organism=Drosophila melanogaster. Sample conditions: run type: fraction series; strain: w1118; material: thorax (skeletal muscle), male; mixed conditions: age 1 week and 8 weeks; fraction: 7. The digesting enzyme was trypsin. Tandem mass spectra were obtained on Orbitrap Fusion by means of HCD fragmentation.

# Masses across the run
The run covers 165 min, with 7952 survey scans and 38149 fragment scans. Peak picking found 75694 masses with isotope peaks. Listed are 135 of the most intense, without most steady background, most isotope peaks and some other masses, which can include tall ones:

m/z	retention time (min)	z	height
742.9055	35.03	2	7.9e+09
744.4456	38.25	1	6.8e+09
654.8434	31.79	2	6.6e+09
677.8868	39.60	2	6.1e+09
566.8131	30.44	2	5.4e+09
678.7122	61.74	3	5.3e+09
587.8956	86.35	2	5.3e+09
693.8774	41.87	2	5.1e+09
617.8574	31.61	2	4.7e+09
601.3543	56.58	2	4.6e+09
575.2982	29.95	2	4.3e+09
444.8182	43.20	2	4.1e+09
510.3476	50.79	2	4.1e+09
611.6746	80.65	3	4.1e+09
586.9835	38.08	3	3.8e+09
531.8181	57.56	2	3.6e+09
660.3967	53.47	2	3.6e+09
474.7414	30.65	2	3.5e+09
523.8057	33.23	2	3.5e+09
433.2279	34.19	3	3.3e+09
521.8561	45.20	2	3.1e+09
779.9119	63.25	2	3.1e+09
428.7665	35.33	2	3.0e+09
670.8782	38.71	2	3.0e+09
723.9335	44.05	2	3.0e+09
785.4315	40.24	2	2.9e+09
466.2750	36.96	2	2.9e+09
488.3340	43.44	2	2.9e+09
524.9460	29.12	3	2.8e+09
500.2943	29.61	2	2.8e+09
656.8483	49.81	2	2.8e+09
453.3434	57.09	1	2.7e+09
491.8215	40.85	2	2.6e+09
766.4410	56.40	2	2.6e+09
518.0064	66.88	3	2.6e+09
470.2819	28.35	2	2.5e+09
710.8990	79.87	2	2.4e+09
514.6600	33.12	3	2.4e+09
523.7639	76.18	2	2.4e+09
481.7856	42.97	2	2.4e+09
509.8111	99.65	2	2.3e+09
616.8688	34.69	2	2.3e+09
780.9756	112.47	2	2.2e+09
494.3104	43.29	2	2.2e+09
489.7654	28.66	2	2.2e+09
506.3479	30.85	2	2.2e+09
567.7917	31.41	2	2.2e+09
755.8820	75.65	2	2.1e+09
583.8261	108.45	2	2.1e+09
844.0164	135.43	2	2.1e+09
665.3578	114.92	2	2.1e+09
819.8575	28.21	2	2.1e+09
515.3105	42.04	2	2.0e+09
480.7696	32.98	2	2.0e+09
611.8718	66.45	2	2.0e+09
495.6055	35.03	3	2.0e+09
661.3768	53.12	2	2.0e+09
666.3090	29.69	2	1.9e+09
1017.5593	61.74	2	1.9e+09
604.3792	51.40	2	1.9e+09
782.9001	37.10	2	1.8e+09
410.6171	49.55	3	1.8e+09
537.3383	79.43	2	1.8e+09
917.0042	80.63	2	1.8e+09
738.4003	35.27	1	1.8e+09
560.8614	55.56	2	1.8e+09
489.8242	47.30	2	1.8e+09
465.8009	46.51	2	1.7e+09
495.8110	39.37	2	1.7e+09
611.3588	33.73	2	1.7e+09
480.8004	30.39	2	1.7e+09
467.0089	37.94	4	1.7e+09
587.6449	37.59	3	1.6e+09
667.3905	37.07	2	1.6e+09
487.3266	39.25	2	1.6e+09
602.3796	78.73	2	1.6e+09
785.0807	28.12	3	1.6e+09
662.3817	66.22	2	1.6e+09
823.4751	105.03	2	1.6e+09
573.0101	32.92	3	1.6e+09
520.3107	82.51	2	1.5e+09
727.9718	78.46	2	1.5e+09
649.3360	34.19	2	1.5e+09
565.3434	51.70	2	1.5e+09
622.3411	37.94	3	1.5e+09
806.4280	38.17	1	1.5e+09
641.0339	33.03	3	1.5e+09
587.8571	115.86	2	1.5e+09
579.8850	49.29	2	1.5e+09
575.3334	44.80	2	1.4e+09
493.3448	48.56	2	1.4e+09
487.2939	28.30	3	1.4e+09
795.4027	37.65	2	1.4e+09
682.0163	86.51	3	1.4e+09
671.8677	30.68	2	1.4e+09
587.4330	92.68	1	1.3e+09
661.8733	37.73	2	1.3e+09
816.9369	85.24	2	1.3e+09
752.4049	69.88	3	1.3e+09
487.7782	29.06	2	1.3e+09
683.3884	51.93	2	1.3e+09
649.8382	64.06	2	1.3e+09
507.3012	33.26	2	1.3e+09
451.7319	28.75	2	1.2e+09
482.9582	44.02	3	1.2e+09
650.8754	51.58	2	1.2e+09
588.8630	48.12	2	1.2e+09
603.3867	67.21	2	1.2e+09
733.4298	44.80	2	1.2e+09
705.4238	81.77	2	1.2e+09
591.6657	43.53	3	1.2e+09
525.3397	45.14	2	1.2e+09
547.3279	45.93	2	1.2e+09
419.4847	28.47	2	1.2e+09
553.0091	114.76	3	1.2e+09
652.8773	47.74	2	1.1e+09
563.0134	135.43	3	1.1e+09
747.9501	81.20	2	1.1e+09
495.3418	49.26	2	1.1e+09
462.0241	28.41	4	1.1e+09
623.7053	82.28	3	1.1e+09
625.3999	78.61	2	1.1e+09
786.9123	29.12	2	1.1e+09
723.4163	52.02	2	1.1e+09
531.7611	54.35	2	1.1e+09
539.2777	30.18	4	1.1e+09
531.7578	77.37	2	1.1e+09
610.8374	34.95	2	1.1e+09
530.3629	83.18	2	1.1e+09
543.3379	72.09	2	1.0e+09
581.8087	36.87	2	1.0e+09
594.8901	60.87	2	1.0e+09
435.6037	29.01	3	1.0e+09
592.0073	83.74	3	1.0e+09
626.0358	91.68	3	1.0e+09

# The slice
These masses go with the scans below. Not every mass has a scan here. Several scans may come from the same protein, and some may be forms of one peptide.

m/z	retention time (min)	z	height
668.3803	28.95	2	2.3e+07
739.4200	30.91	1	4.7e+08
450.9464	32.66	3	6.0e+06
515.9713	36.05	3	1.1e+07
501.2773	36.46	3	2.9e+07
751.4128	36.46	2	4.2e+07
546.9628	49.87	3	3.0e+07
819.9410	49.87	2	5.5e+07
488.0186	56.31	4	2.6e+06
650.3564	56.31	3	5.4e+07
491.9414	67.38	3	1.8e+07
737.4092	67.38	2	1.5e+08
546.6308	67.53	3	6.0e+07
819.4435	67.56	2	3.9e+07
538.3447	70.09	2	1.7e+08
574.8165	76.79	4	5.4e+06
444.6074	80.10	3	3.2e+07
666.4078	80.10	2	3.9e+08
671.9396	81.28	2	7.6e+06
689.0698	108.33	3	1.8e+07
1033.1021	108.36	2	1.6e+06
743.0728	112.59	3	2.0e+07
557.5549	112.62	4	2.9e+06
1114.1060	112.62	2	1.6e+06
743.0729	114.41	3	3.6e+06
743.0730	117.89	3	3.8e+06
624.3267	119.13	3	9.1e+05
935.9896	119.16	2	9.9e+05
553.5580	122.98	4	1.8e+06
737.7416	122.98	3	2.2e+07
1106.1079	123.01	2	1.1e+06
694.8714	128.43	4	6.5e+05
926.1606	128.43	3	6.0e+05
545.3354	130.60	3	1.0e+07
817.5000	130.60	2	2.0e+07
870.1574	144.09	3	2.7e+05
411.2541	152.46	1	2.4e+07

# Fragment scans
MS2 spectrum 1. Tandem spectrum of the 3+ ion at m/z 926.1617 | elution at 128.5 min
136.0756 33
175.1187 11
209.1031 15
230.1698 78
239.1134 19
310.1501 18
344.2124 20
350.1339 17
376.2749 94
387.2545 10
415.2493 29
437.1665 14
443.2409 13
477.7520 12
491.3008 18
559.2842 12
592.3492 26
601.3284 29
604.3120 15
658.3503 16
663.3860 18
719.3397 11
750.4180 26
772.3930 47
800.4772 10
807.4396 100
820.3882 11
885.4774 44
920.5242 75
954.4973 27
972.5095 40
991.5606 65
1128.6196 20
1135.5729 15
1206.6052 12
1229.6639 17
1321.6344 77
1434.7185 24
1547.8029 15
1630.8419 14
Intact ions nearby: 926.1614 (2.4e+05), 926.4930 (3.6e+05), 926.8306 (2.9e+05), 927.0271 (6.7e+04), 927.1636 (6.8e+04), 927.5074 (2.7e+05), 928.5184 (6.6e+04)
Proposed sequence: (tmt)-NAWGNLSYADLITHAIGSATDK(tmt), 99%
Explained peaks: 807.4396 y6 | 376.2749 y1 | 230.1698 tag ion | 1321.6344 b10 | 920.5242 y7 | 991.5606 y8 | 772.3930 b5 | 885.4774 b6 | 972.5095 b7 | 136.0756 Imm-Y | 601.3284 b3 | 415.2493 b2 | 954.4973 b7-18 | 750.4180 y5 | 592.3492 y3 | 1434.7185 b11 | 344.2124 b1 | 1128.6196 y9 | 239.1134 internal TH | 310.1501 internal THA | 663.3860 y4 | 491.3008 y2 | 350.1339 internal YAD | 1229.6639 y10 | 658.3503 b4 | 1547.8029 b12 | 209.1031 internal HA | 1135.5729 b8 | 437.1665 internal SYAD | 1630.8419 b13-18 | 1206.6052 b9 | 387.2545 a2

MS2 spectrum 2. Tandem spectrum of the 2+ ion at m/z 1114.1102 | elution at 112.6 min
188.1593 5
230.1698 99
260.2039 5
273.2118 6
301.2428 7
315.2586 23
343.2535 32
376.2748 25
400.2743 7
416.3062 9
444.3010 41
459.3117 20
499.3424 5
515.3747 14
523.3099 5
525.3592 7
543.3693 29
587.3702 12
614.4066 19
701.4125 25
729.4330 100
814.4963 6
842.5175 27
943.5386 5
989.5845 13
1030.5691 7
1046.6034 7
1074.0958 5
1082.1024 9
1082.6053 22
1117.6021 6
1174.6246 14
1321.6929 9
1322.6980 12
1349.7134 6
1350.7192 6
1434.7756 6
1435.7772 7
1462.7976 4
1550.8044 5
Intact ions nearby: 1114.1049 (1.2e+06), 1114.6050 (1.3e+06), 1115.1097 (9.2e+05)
Proposed sequence: (tmt)-LTVADIFGSSEINQM(ox)K(tmt), 99%
Explained peaks: 729.4330 b5 | 230.1698 tag ion | 444.3010 b2 | 343.2535 b1 | 543.3693 b3 | 842.5175 b6 | 376.2748 y1 | 701.4125 y4-64 | 315.2586 a1 | 1082.6053 precursor-64(2+) isotope | 459.3117 y2-64 | 614.4066 b4 | 1174.6246 y9-64 | 515.3747 a3 | 989.5845 b7 | 1322.6980 y10-64 isotope | 587.3702 y3-64 | 1321.6929 y10-64 | 1082.1024 precursor-64(2+) | 416.3062 a2 | 525.3592 b3-18 | 1435.7772 y11-64 isotope | 1046.6034 b8 | 1030.5691 y7-64 | 1117.6021 y8-64 | 1434.7756 y11-64 | 1350.7192 b11 isotope | 1349.7134 b11 | 814.4963 y5-64 | 943.5386 y6-64 | 523.3099 y2 | 1462.7976 b12

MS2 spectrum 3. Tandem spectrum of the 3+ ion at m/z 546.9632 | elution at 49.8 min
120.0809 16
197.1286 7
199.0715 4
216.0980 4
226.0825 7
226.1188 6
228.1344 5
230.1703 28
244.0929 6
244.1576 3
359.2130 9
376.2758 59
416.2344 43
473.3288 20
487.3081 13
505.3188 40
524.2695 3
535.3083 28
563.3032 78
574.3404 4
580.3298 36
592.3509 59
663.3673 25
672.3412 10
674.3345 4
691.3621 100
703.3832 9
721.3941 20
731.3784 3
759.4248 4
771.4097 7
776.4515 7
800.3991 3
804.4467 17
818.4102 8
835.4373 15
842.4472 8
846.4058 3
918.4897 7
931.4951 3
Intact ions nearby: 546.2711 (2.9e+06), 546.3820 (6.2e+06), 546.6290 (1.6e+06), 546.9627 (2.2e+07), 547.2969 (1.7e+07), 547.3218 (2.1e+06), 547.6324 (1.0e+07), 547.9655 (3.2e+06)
Proposed sequence: (tmt)-EGFQLNESEK(tmt), 99%
Explained peaks: 691.3621 b4 | 563.3032 b3 | 376.2758 y1 | 592.3509 y3 | 416.2344 b2 | 505.3188 y2 | 535.3083 a3 | 230.1703 tag ion | 663.3673 a4 | 721.3941 y4 | 804.4467 b5 | 120.0809 Imm-F | 835.4373 y5 | 487.3081 y2-18 | 359.2130 b1 | 703.3832 y4-18 | 818.4102 y5-17 | 776.4515 a5 | 918.4897 b6 | 226.0825 internal NE-18 | 244.0929 internal NE | 228.1344 internal LN | 574.3404 y3-18 | 216.0980 internal NE-28 | 674.3345 b4-17 | 931.4951 y6-17 | 244.1576 y2-18(2+)

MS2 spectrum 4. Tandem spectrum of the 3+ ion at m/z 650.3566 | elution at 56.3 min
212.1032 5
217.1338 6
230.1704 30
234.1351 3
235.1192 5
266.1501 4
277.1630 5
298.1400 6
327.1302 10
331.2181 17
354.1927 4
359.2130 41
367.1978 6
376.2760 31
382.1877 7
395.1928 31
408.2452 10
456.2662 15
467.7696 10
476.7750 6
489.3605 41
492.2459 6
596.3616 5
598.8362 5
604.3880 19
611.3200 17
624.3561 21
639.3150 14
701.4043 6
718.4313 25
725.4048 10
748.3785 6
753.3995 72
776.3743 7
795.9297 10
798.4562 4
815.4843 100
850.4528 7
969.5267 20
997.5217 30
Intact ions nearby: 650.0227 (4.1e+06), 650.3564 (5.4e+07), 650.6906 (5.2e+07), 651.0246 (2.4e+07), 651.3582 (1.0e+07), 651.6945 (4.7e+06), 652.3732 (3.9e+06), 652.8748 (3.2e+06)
Proposed sequence: (tmt)-EPPAEPFHPNDLK(tmt), 99%
Explained peaks: 815.4843 y5 | 753.3995 b5 | 489.3605 y2 | 359.2130 b1 | 395.1928 internal PPAE | 376.2760 y1 | 230.1704 tag ion | 997.5217 b7 | 718.4313 y4 | 624.3561 b4 | 969.5267 a7 | 604.3880 y3 | 331.2181 a1 | 456.2662 b2 | 639.3150 internal PPAEPF | 327.1302 internal PND | 725.4048 a5 | 467.7696 y6-18(2+) | 408.2452 y5(2+) | 795.9297 y12(2+) | 850.4528 b6 | 382.1877 internal PFH | 298.1400 internal PAE | 701.4043 y4-17 | 492.2459 internal PPAEP | 476.7750 y6(2+) | 235.1192 internal HP | 598.8362 y8(2+) | 596.3616 a4 | 212.1032 internal PN | 798.4562 y5-17 | 266.1501 internal PPA

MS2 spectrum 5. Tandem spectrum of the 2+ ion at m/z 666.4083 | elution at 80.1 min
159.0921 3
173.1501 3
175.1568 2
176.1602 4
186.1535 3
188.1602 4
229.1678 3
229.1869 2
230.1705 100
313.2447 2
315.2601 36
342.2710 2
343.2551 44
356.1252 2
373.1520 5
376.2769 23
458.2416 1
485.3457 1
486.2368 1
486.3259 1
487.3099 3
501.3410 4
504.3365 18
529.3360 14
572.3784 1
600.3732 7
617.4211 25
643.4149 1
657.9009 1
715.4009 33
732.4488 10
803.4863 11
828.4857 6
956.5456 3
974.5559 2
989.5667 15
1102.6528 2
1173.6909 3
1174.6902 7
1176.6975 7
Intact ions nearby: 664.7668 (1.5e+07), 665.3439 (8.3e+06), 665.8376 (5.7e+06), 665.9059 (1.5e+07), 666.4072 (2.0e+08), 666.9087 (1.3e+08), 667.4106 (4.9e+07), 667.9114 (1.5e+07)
Proposed sequence: (tmt)-IWADIQK(tmt), 75%; alternatively (tmt)-LWADIQK(tmt), 20%
Explained peaks (best match): 230.1705 tag ion | 343.2551 b1 | 315.2601 a1 | 715.4009 b4 | 617.4211 y3 | 376.2769 y1 | 504.3365 y2 | 989.5667 y6 | 529.3360 b2 | 803.4863 y5 | 732.4488 y4 | 600.3732 b3 | 828.4857 b5 | 373.1520 internal WAD | 501.3410 a2 | 956.5456 b6 | 159.0921 Imm-W | 487.3099 y2-17 | 572.3784 a3 | 486.2368 internal WADI | 486.3259 y2-18 | 657.9009 precursor-17(2+)

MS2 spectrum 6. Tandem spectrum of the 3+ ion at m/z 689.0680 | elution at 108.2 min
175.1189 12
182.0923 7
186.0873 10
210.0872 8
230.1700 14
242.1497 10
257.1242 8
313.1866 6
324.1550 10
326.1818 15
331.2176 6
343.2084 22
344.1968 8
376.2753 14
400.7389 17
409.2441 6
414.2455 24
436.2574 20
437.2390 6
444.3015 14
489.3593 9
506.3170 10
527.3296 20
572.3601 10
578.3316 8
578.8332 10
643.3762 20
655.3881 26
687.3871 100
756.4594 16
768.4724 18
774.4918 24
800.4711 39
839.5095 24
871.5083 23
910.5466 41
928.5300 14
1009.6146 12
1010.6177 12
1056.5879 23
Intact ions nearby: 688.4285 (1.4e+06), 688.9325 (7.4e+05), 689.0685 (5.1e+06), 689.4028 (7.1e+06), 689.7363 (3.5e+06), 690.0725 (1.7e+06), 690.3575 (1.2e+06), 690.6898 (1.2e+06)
Proposed sequence: (tmt)-TIQDLAGQVAAIQIAPAR, 99%
Explained peaks: 687.3871 b4 | 910.5466 y9 | 800.4711 b5 | 655.3881 y6 | 839.5095 y8 | 414.2455 y4 | 871.5083 b6 | 1056.5879 b8 | 343.2084 y3 | 527.3296 y5 | 768.4724 y7 | 326.1818 y3-17 | 230.1700 tag ion | 928.5300 b7 | 444.3015 b2 | 175.1189 y1 | 1010.6177 y10 isotope | 1009.6146 y10 | 186.0873 internal GQ | 242.1497 internal IQ | 572.3601 b3 | 257.1242 internal AGQ | 331.2176 b1 | 313.1866 internal AIQ

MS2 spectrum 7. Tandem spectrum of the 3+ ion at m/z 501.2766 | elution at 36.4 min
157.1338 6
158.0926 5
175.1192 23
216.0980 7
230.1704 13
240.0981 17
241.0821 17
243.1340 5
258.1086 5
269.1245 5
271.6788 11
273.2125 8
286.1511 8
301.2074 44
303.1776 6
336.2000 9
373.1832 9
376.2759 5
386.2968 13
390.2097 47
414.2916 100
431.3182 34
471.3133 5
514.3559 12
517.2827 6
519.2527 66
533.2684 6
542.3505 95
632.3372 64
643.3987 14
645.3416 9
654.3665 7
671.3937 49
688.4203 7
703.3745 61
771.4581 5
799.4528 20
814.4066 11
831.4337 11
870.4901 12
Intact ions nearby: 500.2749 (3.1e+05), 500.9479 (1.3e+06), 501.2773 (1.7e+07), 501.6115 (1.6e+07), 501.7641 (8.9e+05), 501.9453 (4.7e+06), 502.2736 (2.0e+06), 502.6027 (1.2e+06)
Proposed sequence: (tmt)-ALQEQALESQR, 99%
Explained peaks: 414.2916 b2 | 542.3505 b3 | 519.2527 y4 | 632.3372 y5 | 703.3745 y6 | 671.3937 b4 | 390.2097 y3 | 301.2074 b1 | 175.1192 y1 | 799.4528 b5 | 240.0981 internal QE-18 | 643.3987 a4 | 230.1704 tag ion | 386.2968 a2 | 514.3559 a3 | 870.4901 b6 | 814.4066 y7-17 | 831.4337 y7 | 373.1832 y3-17 | 286.1511 y2-17 | 273.2125 a1 | 216.0980 internal SQ | 654.3665 b4-17 | 303.1776 y2 | 258.1086 internal QE | 771.4581 a5 | 158.0926 y1-17 | 243.1340 internal LE

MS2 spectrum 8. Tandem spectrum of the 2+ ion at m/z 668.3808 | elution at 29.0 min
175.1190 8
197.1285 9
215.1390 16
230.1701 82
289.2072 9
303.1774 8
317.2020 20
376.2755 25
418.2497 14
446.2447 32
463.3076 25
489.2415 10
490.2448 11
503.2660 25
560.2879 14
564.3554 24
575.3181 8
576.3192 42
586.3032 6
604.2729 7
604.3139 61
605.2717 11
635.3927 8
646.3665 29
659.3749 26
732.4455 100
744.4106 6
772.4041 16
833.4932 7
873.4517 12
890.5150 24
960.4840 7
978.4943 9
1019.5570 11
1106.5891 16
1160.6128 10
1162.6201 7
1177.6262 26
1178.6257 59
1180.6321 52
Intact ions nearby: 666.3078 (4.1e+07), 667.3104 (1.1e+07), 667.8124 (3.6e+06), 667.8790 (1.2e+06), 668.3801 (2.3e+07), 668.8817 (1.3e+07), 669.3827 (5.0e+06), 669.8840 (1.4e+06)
Proposed sequence: (tmt)-SEGTPATSK(tmt), 99%
Explained peaks: 732.4455 y5 | 230.1701 tag ion | 604.3139 b4 | 576.3192 a4 | 446.2447 b2 | 659.3749 precursor-18(2+) | 463.3076 y2 | 503.2660 b3 | 376.2755 y1 | 564.3554 y3 | 890.5150 y7 | 317.2020 b1 | 772.4041 b6 | 418.2497 a2 | 873.4517 b7 | 1019.5570 y8 | 289.2072 a1 | 635.3927 y4 | 833.4932 y6 | 960.4840 b8 | 586.3032 b4-18 | 744.4106 a6

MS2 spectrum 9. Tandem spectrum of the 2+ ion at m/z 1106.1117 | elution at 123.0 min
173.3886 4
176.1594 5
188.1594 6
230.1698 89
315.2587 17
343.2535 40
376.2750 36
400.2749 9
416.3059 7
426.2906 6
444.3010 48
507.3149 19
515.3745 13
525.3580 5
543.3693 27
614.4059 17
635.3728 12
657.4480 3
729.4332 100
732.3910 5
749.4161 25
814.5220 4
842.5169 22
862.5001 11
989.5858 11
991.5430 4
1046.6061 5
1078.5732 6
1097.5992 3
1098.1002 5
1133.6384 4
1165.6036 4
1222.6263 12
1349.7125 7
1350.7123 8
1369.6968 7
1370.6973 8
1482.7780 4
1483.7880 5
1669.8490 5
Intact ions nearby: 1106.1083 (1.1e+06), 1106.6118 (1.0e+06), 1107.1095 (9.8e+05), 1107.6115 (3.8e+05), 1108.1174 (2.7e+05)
Compared with scan 2, this peptide measures about 16.00 Da lighter. Recurring here: scan 2's b3, b4, b5, b6, b7, b8, b11 and y1. Moved by the same mass: that scan's y2 to 507.3149.
Proposed sequence: (tmt)-LTVADIFGSSEINQMK(tmt), 99%
Explained peaks: 729.4332 b5 | 230.1698 tag ion | 444.3010 b2 | 343.2535 b1 | 376.2750 y1 | 543.3693 b3 | 749.4161 y4 | 842.5169 b6 | 507.3149 y2 | 315.2587 a1 | 614.4059 b4 | 515.3745 a3 | 635.3728 y3 | 1222.6263 y9 | 989.5858 b7 | 862.5001 y5 | 1350.7123 b11 isotope | 1370.6973 y10 isotope | 416.3059 a2 | 1369.6968 y10 | 1349.7125 b11 | 426.2906 b2-18 | 1078.5732 y7 | 1098.1002 precursor-17(2+) isotope | 525.3580 b3-18 | 1483.7880 y11 isotope | 1046.6061 b8 | 732.3910 y4-17 | 1165.6036 y8 | 814.5220 a6 | 991.5430 y6 | 1482.7780 y11 | 1133.6384 b9 | 1097.5992 precursor-17(2+)

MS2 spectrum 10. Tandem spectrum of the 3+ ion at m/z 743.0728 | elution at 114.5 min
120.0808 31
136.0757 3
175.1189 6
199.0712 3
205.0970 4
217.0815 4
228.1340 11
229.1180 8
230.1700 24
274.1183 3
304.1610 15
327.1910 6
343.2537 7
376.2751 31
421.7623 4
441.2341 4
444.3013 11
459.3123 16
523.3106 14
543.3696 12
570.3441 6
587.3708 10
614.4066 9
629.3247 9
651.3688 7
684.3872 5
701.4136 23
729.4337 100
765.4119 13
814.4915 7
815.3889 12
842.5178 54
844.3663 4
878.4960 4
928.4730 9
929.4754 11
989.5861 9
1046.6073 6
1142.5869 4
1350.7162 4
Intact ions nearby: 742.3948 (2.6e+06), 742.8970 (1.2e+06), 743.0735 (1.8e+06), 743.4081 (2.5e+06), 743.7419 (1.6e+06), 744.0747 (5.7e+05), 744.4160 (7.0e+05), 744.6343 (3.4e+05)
The same neutral mass as scan 2, at another charge, but 2 min later. Shared peaks include that scan's b3, b4, b5, b6, b7, b8, y1 and y2.
Proposed sequence: (tmt)-LTVADIFGSSEINQM(ox)K(tmt), 99%
Explained peaks: 729.4337 b5 | 842.5178 b6 | 120.0808 Imm-F | 376.2751 y1 | 230.1700 tag ion | 701.4136 y4-64 | 459.3123 y2-64 | 523.3106 y2 | 765.4119 y4 | 543.3696 b3 | 444.3013 b2 | 228.1340 internal IN | 587.3708 y3-64 | 614.4066 b4 | 989.5861 b7 | 229.1180 internal DI | 343.2537 b1 | 651.3688 y3 | 1046.6073 b8 | 205.0970 internal FG | 217.0815 internal SE | 878.4960 y5 | 199.0712 internal SE-18

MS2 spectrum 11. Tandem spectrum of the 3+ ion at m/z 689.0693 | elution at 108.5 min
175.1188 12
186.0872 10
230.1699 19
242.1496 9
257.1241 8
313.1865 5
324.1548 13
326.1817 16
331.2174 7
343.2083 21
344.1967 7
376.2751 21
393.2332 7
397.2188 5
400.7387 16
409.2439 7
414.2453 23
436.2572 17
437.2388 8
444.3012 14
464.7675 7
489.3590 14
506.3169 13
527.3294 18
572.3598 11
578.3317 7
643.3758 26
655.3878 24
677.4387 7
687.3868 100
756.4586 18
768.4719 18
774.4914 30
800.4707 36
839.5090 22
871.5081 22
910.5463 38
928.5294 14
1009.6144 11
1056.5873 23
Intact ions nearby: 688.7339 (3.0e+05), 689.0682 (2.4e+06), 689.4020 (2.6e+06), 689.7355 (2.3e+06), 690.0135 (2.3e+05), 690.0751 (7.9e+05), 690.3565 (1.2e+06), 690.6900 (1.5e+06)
The same precursor as scan 6 and at about the same time. Recurring here: that scan's y3, y4, y5, y6, y7, y8, y9 and y10.
Proposed sequence: (tmt)-TIQDLAGQVAAIQIAPAR, 99%
Explained peaks: 687.3868 b4 | 910.5463 y9 | 800.4707 b5 | 655.3878 y6 | 414.2453 y4 | 1056.5873 b8 | 839.5090 y8 | 871.5081 b6 | 343.2083 y3 | 230.1699 tag ion | 527.3294 y5 | 768.4719 y7 | 326.1817 y3-17 | 444.3012 b2 | 928.5294 b7 | 175.1188 y1 | 1009.6144 y10 | 572.3598 b3 | 186.0872 internal GQ | 242.1496 internal IQ | 257.1241 internal AGQ | 331.2174 b1 | 313.1865 internal AIQ | 397.2188 y4-17

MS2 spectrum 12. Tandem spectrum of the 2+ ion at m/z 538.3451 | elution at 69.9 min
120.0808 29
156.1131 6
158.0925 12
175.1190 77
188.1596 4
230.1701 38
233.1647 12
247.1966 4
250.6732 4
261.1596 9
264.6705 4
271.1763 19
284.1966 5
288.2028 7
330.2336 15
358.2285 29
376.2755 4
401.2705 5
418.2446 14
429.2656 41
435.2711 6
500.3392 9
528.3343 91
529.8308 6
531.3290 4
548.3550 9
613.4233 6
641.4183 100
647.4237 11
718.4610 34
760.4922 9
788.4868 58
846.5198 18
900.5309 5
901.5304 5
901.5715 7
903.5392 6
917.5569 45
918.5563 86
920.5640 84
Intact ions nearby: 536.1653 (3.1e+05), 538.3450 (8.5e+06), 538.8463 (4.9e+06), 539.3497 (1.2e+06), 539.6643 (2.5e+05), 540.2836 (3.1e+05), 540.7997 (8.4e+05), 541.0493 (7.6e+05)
Proposed sequence: (tmt)-QAVIFLR, 99%
Explained peaks: 641.4183 b4 | 528.3343 b3 | 175.1190 y1 | 788.4868 b5 | 429.2656 b2 | 230.1701 tag ion | 718.4610 y6 | 358.2285 b1 | 120.0808 Imm-F | 271.1763 y2-17 | 330.2336 a1 | 418.2446 y3-17 | 158.0925 y1-17 | 233.1647 internal IF-28 | 647.4237 y5 | 500.3392 a3 | 760.4922 a5 | 261.1596 internal IF | 548.3550 y4 | 901.5715 b6 | 288.2028 y2 | 435.2711 y3 | 613.4233 a4 | 529.8308 precursor-17(2+) | 284.1966 internal AVI | 401.2705 a2 | 531.3290 y4-17

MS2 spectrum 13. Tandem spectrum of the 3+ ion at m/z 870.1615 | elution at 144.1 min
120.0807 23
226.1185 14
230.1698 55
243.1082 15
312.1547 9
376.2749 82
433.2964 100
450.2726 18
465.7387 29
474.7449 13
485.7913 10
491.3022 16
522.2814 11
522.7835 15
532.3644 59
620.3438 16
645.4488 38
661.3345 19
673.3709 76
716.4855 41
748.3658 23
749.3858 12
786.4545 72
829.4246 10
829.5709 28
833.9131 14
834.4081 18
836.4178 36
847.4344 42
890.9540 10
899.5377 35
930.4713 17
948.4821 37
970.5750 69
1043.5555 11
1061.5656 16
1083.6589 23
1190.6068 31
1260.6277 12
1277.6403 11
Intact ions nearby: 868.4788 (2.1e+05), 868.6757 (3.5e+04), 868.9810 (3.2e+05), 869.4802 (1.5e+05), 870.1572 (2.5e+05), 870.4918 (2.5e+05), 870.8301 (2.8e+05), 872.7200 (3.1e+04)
Proposed sequence: (tmt)-SSQESVTLESFNQLLAIVGK(tmt), 99%
Explained peaks: 433.2964 y2 | 376.2749 y1 | 532.3644 y3 | 230.1698 tag ion | 847.4344 b6 | 716.4855 y5 | 645.4488 y4 | 948.4821 b7 | 1190.6068 b9 | 829.5709 y6 | 120.0807 Imm-F | 748.3658 b5 | 661.3345 b4 | 930.4713 b7-18 | 1061.5656 b8 | 243.1082 internal NQ | 1277.6403 b10 | 1043.5555 b8-18 | 829.4246 b6-18

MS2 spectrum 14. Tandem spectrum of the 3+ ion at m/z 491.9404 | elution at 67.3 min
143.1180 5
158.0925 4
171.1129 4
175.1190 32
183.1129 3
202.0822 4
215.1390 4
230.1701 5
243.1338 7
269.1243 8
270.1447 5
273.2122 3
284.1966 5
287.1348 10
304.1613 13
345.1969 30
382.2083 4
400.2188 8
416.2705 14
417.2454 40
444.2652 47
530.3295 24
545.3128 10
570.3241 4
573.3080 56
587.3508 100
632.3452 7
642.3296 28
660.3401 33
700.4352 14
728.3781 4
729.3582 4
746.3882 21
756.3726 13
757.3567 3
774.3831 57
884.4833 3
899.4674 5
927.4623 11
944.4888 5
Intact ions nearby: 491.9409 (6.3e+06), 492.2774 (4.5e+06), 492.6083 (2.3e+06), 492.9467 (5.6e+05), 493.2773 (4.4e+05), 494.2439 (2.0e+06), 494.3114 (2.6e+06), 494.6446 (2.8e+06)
Proposed sequence: (tmt)-DVESNLGLLER, 99%
Explained peaks: 587.3508 y5 | 774.3831 b5 | 573.3080 b3 | 444.2652 b2 | 417.2454 y3 | 660.3401 b4 | 175.1190 y1 | 345.1969 b1 | 642.3296 b4-18 | 530.3295 y4 | 746.3882 a5 | 416.2705 a2 | 700.4352 y6 | 756.3726 b5-18 | 304.1613 y2 | 927.4623 b7-17 | 287.1348 y2-17 | 545.3128 a3 | 400.2188 y3-17 | 243.1338 internal LE | 632.3452 a4 | 143.1180 internal LG-28 | 944.4888 b7 | 230.1701 tag ion | 284.1966 internal LGL | 215.1390 internal LE-28 | 202.0822 internal SN | 158.0925 y1-17 | 171.1129 internal LG | 570.3241 y5-17 | 884.4833 y8-17 | 757.3567 b5-17

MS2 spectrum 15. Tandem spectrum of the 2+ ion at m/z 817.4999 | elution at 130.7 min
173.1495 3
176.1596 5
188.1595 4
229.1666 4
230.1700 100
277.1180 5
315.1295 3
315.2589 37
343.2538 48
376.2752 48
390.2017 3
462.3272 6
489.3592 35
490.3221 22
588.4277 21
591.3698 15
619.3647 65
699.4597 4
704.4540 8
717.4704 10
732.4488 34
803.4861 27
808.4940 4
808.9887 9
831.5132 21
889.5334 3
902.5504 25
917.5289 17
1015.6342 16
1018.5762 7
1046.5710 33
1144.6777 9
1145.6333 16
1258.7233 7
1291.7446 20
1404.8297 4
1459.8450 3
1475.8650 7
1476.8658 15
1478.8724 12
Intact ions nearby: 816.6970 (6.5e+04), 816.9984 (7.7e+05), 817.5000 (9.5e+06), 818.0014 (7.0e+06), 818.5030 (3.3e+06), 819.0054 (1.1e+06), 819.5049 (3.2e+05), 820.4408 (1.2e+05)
Proposed sequence: (tmt)-IFELANEVLK(tmt), 99%
Explained peaks: 230.1700 tag ion | 619.3647 b3 | 376.2752 y1 | 343.2538 b1 | 315.2589 a1 | 489.3592 y2 | 732.4488 b4 | 1046.5710 b7 | 803.4861 b5 | 902.5504 y6 | 490.3221 b2 | 831.5132 y5 | 588.4277 y3 | 1291.7446 y9 | 917.5289 b6 | 1015.6342 y7 | 1145.6333 b8 | 591.3698 a3 | 717.4704 y4 | 1144.6777 y8 | 808.9887 precursor-17(2+) | 704.4540 a4 | 1018.5762 a7 | 1258.7233 b9 | 462.3272 a2 | 277.1180 internal FE | 699.4597 y4-18 | 808.4940 precursor-18(2+) | 315.1295 internal ANE | 889.5334 a6 | 390.2017 internal FEL

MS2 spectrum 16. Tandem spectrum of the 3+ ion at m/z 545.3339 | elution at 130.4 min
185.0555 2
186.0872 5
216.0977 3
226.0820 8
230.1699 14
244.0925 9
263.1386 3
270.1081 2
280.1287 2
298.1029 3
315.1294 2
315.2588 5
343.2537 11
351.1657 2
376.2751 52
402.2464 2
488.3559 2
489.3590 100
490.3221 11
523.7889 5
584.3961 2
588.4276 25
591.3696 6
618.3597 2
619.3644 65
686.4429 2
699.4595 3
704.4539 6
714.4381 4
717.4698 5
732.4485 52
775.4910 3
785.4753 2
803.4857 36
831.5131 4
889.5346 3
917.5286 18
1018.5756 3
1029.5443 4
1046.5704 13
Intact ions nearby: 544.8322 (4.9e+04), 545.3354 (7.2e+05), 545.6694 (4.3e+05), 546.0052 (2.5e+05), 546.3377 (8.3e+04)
Same neutral mass as scan 15, at another charge and at about the same time. Shared peaks include that scan's b5, b6, b7, y1, y2, y3, y4 and y5.
Proposed sequence: (tmt)-IFELANEVLK(tmt), 99%
Explained peaks: 489.3590 y2 | 619.3644 b3 | 376.2751 y1 | 732.4485 b4 | 803.4857 b5 | 588.4276 y3 | 917.5286 b6 | 230.1699 tag ion | 1046.5704 b7 | 343.2537 b1 | 490.3221 b2 | 244.0925 internal NE | 226.0820 internal NE-18 | 704.4539 a4 | 591.3696 a3 | 186.0872 internal AN | 717.4698 y4 | 315.2588 a1 | 831.5131 y5 | 714.4381 b4-18 | 1029.5443 b7-17 | 1018.5756 a7 | 216.0977 internal NE-28 | 889.5346 a6 | 775.4910 a5 | 699.4595 y4-18 | 785.4753 b5-18 | 315.1294 internal ANE

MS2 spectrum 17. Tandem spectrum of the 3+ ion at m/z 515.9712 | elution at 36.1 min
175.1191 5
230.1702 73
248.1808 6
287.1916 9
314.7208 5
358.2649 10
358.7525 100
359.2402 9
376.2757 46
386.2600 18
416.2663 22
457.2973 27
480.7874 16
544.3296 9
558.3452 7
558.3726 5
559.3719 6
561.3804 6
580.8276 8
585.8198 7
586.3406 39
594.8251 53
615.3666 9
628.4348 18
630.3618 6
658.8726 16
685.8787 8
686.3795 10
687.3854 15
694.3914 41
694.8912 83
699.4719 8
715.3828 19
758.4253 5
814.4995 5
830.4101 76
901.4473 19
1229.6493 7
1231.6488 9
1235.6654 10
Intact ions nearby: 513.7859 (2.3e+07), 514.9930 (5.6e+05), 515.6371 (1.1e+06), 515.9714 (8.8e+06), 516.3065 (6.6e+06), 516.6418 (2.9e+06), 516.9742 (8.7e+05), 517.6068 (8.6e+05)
Proposed sequence: (tmt)-GVAEEDALRK(tmt), 99%
Explained peaks: 358.7525 y4(2+) | 830.4101 b6 | 230.1702 tag ion | 376.2757 y1 | 586.3406 b4 | 457.2973 b3 | 416.2663 y5(2+) | 715.3828 b5 | 901.4473 b7 | 386.2600 b2 | 628.4348 y3-17 | 480.7874 y6(2+) | 687.3854 a5 | 358.2649 a2 | 287.1916 b1 | 699.4719 y4-17 | 580.8276 y8(2+) | 558.3452 a4 | 585.8198 b9(2+) | 630.3618 y9(2+) | 814.4995 y5-17 | 314.7208 y3-17(2+)

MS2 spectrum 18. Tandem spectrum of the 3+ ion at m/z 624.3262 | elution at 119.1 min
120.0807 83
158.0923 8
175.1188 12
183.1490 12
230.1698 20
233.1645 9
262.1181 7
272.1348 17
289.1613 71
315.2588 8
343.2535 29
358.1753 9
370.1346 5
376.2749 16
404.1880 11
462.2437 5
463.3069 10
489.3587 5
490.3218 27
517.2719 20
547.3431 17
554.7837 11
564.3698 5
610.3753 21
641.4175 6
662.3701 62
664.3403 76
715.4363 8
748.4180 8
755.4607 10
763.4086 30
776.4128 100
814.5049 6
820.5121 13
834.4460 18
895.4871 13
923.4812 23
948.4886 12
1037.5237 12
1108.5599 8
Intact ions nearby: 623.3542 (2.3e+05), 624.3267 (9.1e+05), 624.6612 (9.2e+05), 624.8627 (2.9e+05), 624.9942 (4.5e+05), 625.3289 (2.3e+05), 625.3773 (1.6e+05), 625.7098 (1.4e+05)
Proposed sequence: (tmt)-LFGDNFNAVFLDNR, 99%
Explained peaks: 776.4128 b5 | 120.0807 Imm-F | 664.3403 y5 | 289.1613 y2 | 662.3701 b4 | 763.4086 y6 | 343.2535 b1 | 490.3218 b2 | 923.4812 b6 | 230.1698 tag ion | 517.2719 y4 | 834.4460 y7 | 547.3431 b3 | 272.1348 y2-17 | 895.4871 a6 | 175.1188 y1 | 948.4886 y8 | 1037.5237 b7 | 404.1880 y3 | 1108.5599 b8 | 315.2588 a1 | 748.4180 a5 | 158.0923 y1-17 | 262.1181 internal NF

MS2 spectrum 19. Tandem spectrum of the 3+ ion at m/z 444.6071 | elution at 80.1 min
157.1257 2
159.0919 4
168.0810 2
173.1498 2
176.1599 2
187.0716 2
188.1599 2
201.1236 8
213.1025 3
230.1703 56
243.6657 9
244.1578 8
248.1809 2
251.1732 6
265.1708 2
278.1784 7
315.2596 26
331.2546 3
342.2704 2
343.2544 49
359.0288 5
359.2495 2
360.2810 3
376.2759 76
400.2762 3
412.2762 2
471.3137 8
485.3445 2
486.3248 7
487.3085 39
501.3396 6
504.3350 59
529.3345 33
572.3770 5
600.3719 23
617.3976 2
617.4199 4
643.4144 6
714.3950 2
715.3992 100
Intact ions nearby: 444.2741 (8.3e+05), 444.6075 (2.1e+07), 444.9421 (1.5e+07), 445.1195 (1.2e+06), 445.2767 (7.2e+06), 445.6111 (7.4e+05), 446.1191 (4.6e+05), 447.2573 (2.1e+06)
Proposed sequence: (tmt)-IWADIQK(tmt), 75%; alternatively (tmt)-LWADIQK(tmt), 20%
Explained peaks (best match): 715.3992 b4 | 376.2759 y1 | 504.3350 y2 | 230.1703 tag ion | 343.2544 b1 | 487.3085 y2-17 | 529.3345 b2 | 315.2596 a1 | 600.3719 b3 | 244.1578 y2-17(2+) | 486.3248 y2-18 | 501.3396 a2 | 572.3770 a3 | 159.0919 Imm-W | 617.4199 y3 | 187.0716 internal AD | 359.2495 y1-17

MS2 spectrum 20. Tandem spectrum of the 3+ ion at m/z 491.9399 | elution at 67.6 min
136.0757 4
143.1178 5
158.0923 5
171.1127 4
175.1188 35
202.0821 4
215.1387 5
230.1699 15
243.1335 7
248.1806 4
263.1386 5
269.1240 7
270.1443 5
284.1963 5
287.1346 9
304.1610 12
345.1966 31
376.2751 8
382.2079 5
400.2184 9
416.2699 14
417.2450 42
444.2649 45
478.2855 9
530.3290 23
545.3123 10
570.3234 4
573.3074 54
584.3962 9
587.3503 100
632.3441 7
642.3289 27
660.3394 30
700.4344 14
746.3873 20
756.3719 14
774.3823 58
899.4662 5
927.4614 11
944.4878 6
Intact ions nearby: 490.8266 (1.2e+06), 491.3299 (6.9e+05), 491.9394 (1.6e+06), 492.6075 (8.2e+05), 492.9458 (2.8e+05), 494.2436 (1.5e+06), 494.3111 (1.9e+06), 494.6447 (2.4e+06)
The same precursor as scan 14 and at about the same time. Shared peaks include scan 14's b5, b7, y1, y2, y3, y4, y5 and y6.
Proposed sequence: (tmt)-DVESNLGLLER, 99%
Explained peaks: 587.3503 y5 | 774.3823 b5 | 573.3074 b3 | 444.2649 b2 | 417.2450 y3 | 175.1188 y1 | 345.1966 b1 | 660.3394 b4 | 642.3289 b4-18 | 530.3290 y4 | 746.3873 a5 | 230.1699 tag ion | 756.3719 b5-18 | 416.2699 a2 | 700.4344 y6 | 304.1610 y2 | 927.4614 b7-17 | 545.3123 a3 | 287.1346 y2-17 | 400.2184 y3-17 | 632.3441 a4 | 243.1335 internal LE | 944.4878 b7 | 284.1963 internal LGL | 215.1387 internal LE-28 | 143.1178 internal LG-28 | 158.0923 y1-17 | 202.0821 internal SN | 171.1127 internal LG | 570.3234 y5-17

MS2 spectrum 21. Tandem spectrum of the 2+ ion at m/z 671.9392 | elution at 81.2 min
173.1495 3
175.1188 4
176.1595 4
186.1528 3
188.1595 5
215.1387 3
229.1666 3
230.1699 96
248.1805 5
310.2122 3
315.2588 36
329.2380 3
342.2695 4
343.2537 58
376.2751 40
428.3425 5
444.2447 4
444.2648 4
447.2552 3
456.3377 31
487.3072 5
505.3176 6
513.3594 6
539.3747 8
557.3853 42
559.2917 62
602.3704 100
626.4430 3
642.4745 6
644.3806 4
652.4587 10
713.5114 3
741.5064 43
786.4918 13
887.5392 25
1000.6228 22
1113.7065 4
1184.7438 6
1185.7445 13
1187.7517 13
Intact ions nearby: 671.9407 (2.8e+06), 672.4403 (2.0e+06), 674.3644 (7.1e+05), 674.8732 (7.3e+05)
Proposed sequence: (tmt)-IITLAPEK(tmt), 98%
Explained peaks: 602.3704 y3 | 230.1699 tag ion | 343.2537 b1 | 741.5064 b5 | 557.3853 b3 | 376.2751 y1 | 315.2588 a1 | 456.3377 b2 | 887.5392 y6 | 1000.6228 y7 | 786.4918 y5 | 652.4587 b4-18 | 539.3747 b3-18 | 505.3176 y2 | 428.3425 a2 | 487.3072 y2-18 | 215.1387 internal IT | 713.5114 a5

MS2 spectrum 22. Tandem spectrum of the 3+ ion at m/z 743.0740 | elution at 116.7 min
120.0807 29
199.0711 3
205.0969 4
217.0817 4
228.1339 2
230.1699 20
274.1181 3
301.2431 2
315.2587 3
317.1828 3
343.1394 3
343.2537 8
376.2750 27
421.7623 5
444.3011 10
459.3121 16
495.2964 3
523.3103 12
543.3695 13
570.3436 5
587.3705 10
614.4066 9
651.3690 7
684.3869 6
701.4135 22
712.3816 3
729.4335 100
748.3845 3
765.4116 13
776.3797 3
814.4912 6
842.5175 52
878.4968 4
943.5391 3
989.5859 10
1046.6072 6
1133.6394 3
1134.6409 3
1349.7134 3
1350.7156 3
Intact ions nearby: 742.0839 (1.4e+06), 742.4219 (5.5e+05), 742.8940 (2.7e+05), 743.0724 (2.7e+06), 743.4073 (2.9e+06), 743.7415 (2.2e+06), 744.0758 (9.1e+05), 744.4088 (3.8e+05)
The same precursor as scan 10, but 2 min later. Shared peaks include scan 10's b6, b7, b8, y1, y2, y3, y4 and y5.
Proposed sequence: (tmt)-LTVADIFGSSEINQM(ox)K(tmt), 99%
Explained peaks: 729.4335 b5 | 842.5175 b6 | 120.0807 Imm-F | 376.2750 y1 | 701.4135 y4-64 | 230.1699 tag ion | 459.3121 y2-64 | 765.4116 y4 | 543.3695 b3 | 523.3103 y2 | 989.5859 b7 | 444.3011 b2 | 587.3705 y3-64 | 614.4066 b4 | 343.2537 b1 | 651.3690 y3 | 1046.6072 b8 | 205.0969 internal FG | 878.4968 y5 | 217.0817 internal SE | 1350.7156 b11 isotope | 199.0711 internal SE-18 | 748.3845 y4-17 | 1134.6409 b9 isotope | 315.2587 a1 | 943.5391 y6-64 | 1133.6394 b9 | 1349.7134 b11 | 228.1339 internal IN

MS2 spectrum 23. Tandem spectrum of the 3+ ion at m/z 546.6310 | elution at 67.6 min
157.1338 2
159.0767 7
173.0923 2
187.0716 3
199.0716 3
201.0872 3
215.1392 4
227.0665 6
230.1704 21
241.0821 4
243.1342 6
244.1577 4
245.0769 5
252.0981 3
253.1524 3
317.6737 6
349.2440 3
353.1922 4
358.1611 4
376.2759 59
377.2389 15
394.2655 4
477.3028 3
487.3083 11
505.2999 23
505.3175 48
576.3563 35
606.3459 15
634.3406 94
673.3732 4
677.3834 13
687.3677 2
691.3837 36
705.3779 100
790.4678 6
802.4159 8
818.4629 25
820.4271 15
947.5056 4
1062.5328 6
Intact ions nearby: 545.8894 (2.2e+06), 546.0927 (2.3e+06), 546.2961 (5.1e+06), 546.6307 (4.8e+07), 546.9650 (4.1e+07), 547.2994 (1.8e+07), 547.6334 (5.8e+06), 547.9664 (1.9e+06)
Proposed sequence: (tmt)-FQEALEDAEK(tmt), 99%
Explained peaks: 705.3779 b4 | 634.3406 b3 | 376.2759 y1 | 505.3175 y2 | 691.3837 y4 | 576.3563 y3 | 818.4629 b5 | 505.2999 b2 | 230.1704 tag ion | 377.2389 b1 | 606.3459 a3 | 820.4271 y5 | 677.3834 a4 | 487.3083 y2-18 | 802.4159 y5-18 | 159.0767 internal DA-28 | 227.0665 internal ED-18 | 243.1342 internal LE | 1062.5328 b7 | 790.4678 a5 | 245.0769 internal ED | 358.1611 internal LED | 244.1577 y2-18(2+) | 947.5056 b6 | 215.1392 internal LE-28 | 673.3732 y4-18 | 349.2440 a1 | 187.0716 internal DA | 477.3028 a2 | 201.0872 internal EA | 173.0923 internal EA-28 | 687.3677 b4-18

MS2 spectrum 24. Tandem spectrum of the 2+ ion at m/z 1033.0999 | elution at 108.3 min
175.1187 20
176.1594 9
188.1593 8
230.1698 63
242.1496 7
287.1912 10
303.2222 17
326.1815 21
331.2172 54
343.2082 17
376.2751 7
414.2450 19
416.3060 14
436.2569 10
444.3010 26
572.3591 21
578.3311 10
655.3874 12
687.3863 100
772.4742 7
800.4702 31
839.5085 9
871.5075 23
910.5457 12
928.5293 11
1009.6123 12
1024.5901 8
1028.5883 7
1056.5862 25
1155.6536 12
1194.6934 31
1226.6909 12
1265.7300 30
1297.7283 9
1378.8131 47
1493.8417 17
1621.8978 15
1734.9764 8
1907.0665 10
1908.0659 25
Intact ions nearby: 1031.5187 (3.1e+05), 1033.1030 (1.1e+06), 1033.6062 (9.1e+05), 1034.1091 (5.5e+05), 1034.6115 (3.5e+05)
The same neutral mass as scan 11, at another charge and at about the same time. Recurring here: scan 11's b8, y1, y3, y4, y6, y8, y9 and y10.
Proposed sequence: (tmt)-TIQDLAGQVAAIQIAPAR, 99%
Explained peaks: 687.3863 b4 | 230.1698 tag ion | 331.2172 b1 | 1378.8131 y14 | 800.4702 b5 | 1194.6934 y12 | 1265.7300 y13 | 444.3010 b2 | 1056.5862 b8 | 871.5075 b6 | 326.1815 y3-17 | 572.3591 b3 | 175.1187 y1 | 414.2450 y4 | 303.2222 a1 | 343.2082 y3 | 1493.8417 y15 | 1621.8978 y16 | 416.3060 a2 | 1226.6909 b10 | 910.5457 y9 | 1009.6123 y10 | 655.3874 y6 | 1155.6536 b9 | 928.5293 b7 | 839.5085 y8 | 1297.7283 b11 | 1024.5901 precursor-17(2+) | 1734.9764 y17 | 242.1496 internal IQ | 772.4742 a5 | 1028.5883 a8

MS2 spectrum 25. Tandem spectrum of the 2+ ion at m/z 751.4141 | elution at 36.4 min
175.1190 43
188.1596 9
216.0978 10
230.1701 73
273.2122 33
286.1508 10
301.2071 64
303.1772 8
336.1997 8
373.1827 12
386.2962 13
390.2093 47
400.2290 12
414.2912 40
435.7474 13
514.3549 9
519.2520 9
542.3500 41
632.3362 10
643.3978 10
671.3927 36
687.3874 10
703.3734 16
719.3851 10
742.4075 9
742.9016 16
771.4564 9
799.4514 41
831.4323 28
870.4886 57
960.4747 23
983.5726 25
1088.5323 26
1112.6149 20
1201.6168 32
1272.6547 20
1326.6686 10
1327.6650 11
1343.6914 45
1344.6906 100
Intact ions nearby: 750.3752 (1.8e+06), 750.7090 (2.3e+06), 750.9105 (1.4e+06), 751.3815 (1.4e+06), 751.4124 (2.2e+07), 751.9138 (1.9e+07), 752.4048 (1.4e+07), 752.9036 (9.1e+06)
Same neutral mass as scan 7, in a different charge state and at about the same time. Shared peaks include that scan's b6, y1, y2, y3, y4, y5, y6 and y7.
Proposed sequence: (tmt)-ALQEQALESQR, 99%
Explained peaks: 230.1701 tag ion | 301.2071 b1 | 870.4886 b6 | 390.2093 y3 | 175.1190 y1 | 799.4514 b5 | 542.3500 b3 | 414.2912 b2 | 671.3927 b4 | 273.2122 a1 | 1201.6168 y10 | 831.4323 y7 | 1088.5323 y9 | 983.5726 b7 | 960.4747 y8 | 1112.6149 b8 | 742.9016 precursor-17(2+) | 703.3734 y6 | 386.2962 a2 | 373.1827 y3-17 | 216.0978 internal SQ | 643.3978 a4 | 286.1508 y2-17 | 632.3362 y5 | 519.2520 y4 | 771.4564 a5 | 514.3549 a3 | 742.4075 precursor-18(2+) | 303.1772 y2

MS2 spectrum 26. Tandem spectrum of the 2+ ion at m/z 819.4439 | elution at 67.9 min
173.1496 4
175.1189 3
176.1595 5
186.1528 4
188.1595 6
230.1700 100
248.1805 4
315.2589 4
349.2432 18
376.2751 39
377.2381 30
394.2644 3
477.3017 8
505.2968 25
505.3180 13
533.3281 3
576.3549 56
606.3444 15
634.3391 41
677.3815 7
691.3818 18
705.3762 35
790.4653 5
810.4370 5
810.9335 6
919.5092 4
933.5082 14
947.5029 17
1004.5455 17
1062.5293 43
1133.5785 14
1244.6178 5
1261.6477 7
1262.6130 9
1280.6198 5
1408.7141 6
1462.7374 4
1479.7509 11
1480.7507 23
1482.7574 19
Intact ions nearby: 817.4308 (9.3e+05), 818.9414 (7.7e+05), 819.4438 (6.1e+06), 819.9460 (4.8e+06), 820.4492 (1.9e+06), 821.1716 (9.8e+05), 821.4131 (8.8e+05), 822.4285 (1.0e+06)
Same neutral mass as scan 23, in a different charge state and at about the same time. Recurring here: that scan's b3, b4, b6, b7, y1, y2, y3 and y4.
Proposed sequence: (tmt)-FQEALEDAEK(tmt), 99%
Explained peaks: 230.1700 tag ion | 576.3549 y3 | 1062.5293 b7 | 634.3391 b3 | 376.2751 y1 | 705.3762 b4 | 377.2381 b1 | 505.2968 b2 | 349.2432 a1 | 691.3818 y4 | 1004.5455 y7 | 947.5029 b6 | 606.3444 a3 | 933.5082 y6 | 505.3180 y2 | 1262.6130 b9 | 477.3017 a2 | 1261.6477 y9 | 677.3815 a4 | 810.9335 precursor-17(2+) | 810.4370 precursor-18(2+) | 919.5092 a6

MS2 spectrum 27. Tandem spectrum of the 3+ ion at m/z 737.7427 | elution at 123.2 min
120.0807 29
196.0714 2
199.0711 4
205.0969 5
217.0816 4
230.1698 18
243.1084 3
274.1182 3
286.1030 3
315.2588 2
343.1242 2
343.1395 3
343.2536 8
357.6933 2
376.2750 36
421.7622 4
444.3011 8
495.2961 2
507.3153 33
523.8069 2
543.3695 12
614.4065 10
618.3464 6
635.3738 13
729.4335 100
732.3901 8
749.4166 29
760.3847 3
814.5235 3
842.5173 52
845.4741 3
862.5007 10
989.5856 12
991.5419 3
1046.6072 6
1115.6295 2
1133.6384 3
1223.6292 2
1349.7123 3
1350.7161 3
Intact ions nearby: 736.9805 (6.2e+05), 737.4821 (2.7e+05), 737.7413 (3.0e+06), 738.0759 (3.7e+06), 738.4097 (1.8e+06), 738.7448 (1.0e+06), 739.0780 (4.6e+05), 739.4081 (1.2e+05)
Same neutral mass as scan 9, at another charge and at about the same time. The peaks in common include that scan's b9, b11, y1, y2, y3, y4, y5 and y6.
Proposed sequence: (tmt)-LTVADIFGSSEINQMK(tmt), 99%
Explained peaks: 729.4335 b5 | 842.5173 b6 | 376.2750 y1 | 507.3153 y2 | 749.4166 y4 | 120.0807 Imm-F | 230.1698 tag ion | 635.3738 y3 | 543.3695 b3 | 989.5856 b7 | 614.4065 b4 | 862.5007 y5 | 343.2536 b1 | 732.3901 y4-17 | 444.3011 b2 | 1046.6072 b8 | 618.3464 y3-17 | 205.0969 internal FG | 217.0816 internal SE | 199.0711 internal SE-18 | 1133.6384 b9 | 814.5235 a6 | 243.1084 internal NQ | 1350.7161 b11 isotope | 1349.7123 b11 | 845.4741 y5-17 | 991.5419 y6 | 315.2588 a1 | 1115.6295 b9-18

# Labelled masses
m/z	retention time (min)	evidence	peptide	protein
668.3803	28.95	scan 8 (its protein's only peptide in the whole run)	(tmt)-SEGTPATSK(tmt)	Hcs (rests on one peptide)
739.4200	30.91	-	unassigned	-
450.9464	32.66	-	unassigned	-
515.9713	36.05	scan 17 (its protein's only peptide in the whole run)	(tmt)-GVAEEDALRK(tmt)	TfIIFalpha (rests on one peptide)
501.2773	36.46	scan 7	(tmt)-ALQEQALESQR	gag
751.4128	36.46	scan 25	(tmt)-ALQEQALESQR	gag
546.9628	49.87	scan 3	(tmt)-EGFQLNESEK(tmt)	Gp93
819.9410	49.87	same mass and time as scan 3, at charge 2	(tmt)-EGFQLNESEK(tmt)	Gp93
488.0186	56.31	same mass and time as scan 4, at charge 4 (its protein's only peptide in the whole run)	(tmt)-EPPAEPFHPNDLK(tmt)	AT29938p (Q8T8U3) (rests on one peptide)
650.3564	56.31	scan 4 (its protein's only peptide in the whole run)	(tmt)-EPPAEPFHPNDLK(tmt)	AT29938p (Q8T8U3) (rests on one peptide)
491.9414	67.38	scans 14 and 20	(tmt)-DVESNLGLLER	GstT1
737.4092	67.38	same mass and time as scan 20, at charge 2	(tmt)-DVESNLGLLER	GstT1
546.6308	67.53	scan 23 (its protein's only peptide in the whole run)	(tmt)-FQEALEDAEK(tmt)	Stip1 (rests on one peptide)
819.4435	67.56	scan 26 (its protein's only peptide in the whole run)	(tmt)-FQEALEDAEK(tmt)	Stip1 (rests on one peptide)
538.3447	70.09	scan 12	(tmt)-QAVIFLR	RpL4
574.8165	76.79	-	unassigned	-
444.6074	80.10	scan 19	(tmt)-IWADIQK(tmt) (I or L uncertain)	RpL4
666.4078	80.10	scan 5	(tmt)-IWADIQK(tmt) (I or L uncertain)	RpL4
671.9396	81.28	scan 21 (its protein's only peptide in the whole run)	(tmt)-IITLAPEK(tmt)	CG17065 (rests on one peptide)
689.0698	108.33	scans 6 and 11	(tmt)-TIQDLAGQVAAIQIAPAR	gag
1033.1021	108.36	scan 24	(tmt)-TIQDLAGQVAAIQIAPAR	gag
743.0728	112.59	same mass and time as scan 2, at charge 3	(tmt)-LTVADIFGSSEINQM(ox)K(tmt)	GstT1
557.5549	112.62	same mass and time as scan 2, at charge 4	(tmt)-LTVADIFGSSEINQM(ox)K(tmt)	GstT1
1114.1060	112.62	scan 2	(tmt)-LTVADIFGSSEINQM(ox)K(tmt)	GstT1
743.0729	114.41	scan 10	(tmt)-LTVADIFGSSEINQM(ox)K(tmt)	GstT1
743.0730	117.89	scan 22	(tmt)-LTVADIFGSSEINQM(ox)K(tmt)	GstT1
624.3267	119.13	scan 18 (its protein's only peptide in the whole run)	(tmt)-LFGDNFNAVFLDNR	Snx16 (rests on one peptide)
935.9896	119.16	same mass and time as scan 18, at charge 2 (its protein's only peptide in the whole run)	(tmt)-LFGDNFNAVFLDNR	Snx16 (rests on one peptide)
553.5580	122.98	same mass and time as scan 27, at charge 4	(tmt)-LTVADIFGSSEINQMK(tmt)	GstT1
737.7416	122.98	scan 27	(tmt)-LTVADIFGSSEINQMK(tmt)	GstT1
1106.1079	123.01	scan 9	(tmt)-LTVADIFGSSEINQMK(tmt)	GstT1
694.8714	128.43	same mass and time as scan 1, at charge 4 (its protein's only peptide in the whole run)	(tmt)-NAWGNLSYADLITHAIGSATDK(tmt)	foxo (rests on one peptide)
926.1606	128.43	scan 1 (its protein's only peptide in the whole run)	(tmt)-NAWGNLSYADLITHAIGSATDK(tmt)	foxo (rests on one peptide)
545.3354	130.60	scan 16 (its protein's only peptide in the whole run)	(tmt)-IFELANEVLK(tmt)	beg (rests on one peptide)
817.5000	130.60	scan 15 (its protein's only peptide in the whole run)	(tmt)-IFELANEVLK(tmt)	beg (rests on one peptide)
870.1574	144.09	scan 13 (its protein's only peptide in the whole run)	(tmt)-SSQESVTLESFNQLLAIVGK(tmt)	Iris (rests on one peptide)
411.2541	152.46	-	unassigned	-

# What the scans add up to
- Scans 2, 9, 10, 14, 20, 22 and 27: 2 peptides of Glutathione S transferase T1 (GstT1, Q7K0B6). These scans cover residues 142-152 and 165-180 of its 228 residues.
- Scans 5, 12 and 19: 2 peptides of Large ribosomal subunit protein uL4 (RpL4, P09180). These scans cover residues 169-175 and 179-185 of its 401 residues.
- Scans 6, 7, 11, 24 and 25: 2 peptides of Gag protein (gag, Q967T6). These scans cover residues 57-67 and 75-92 of its 454 residues.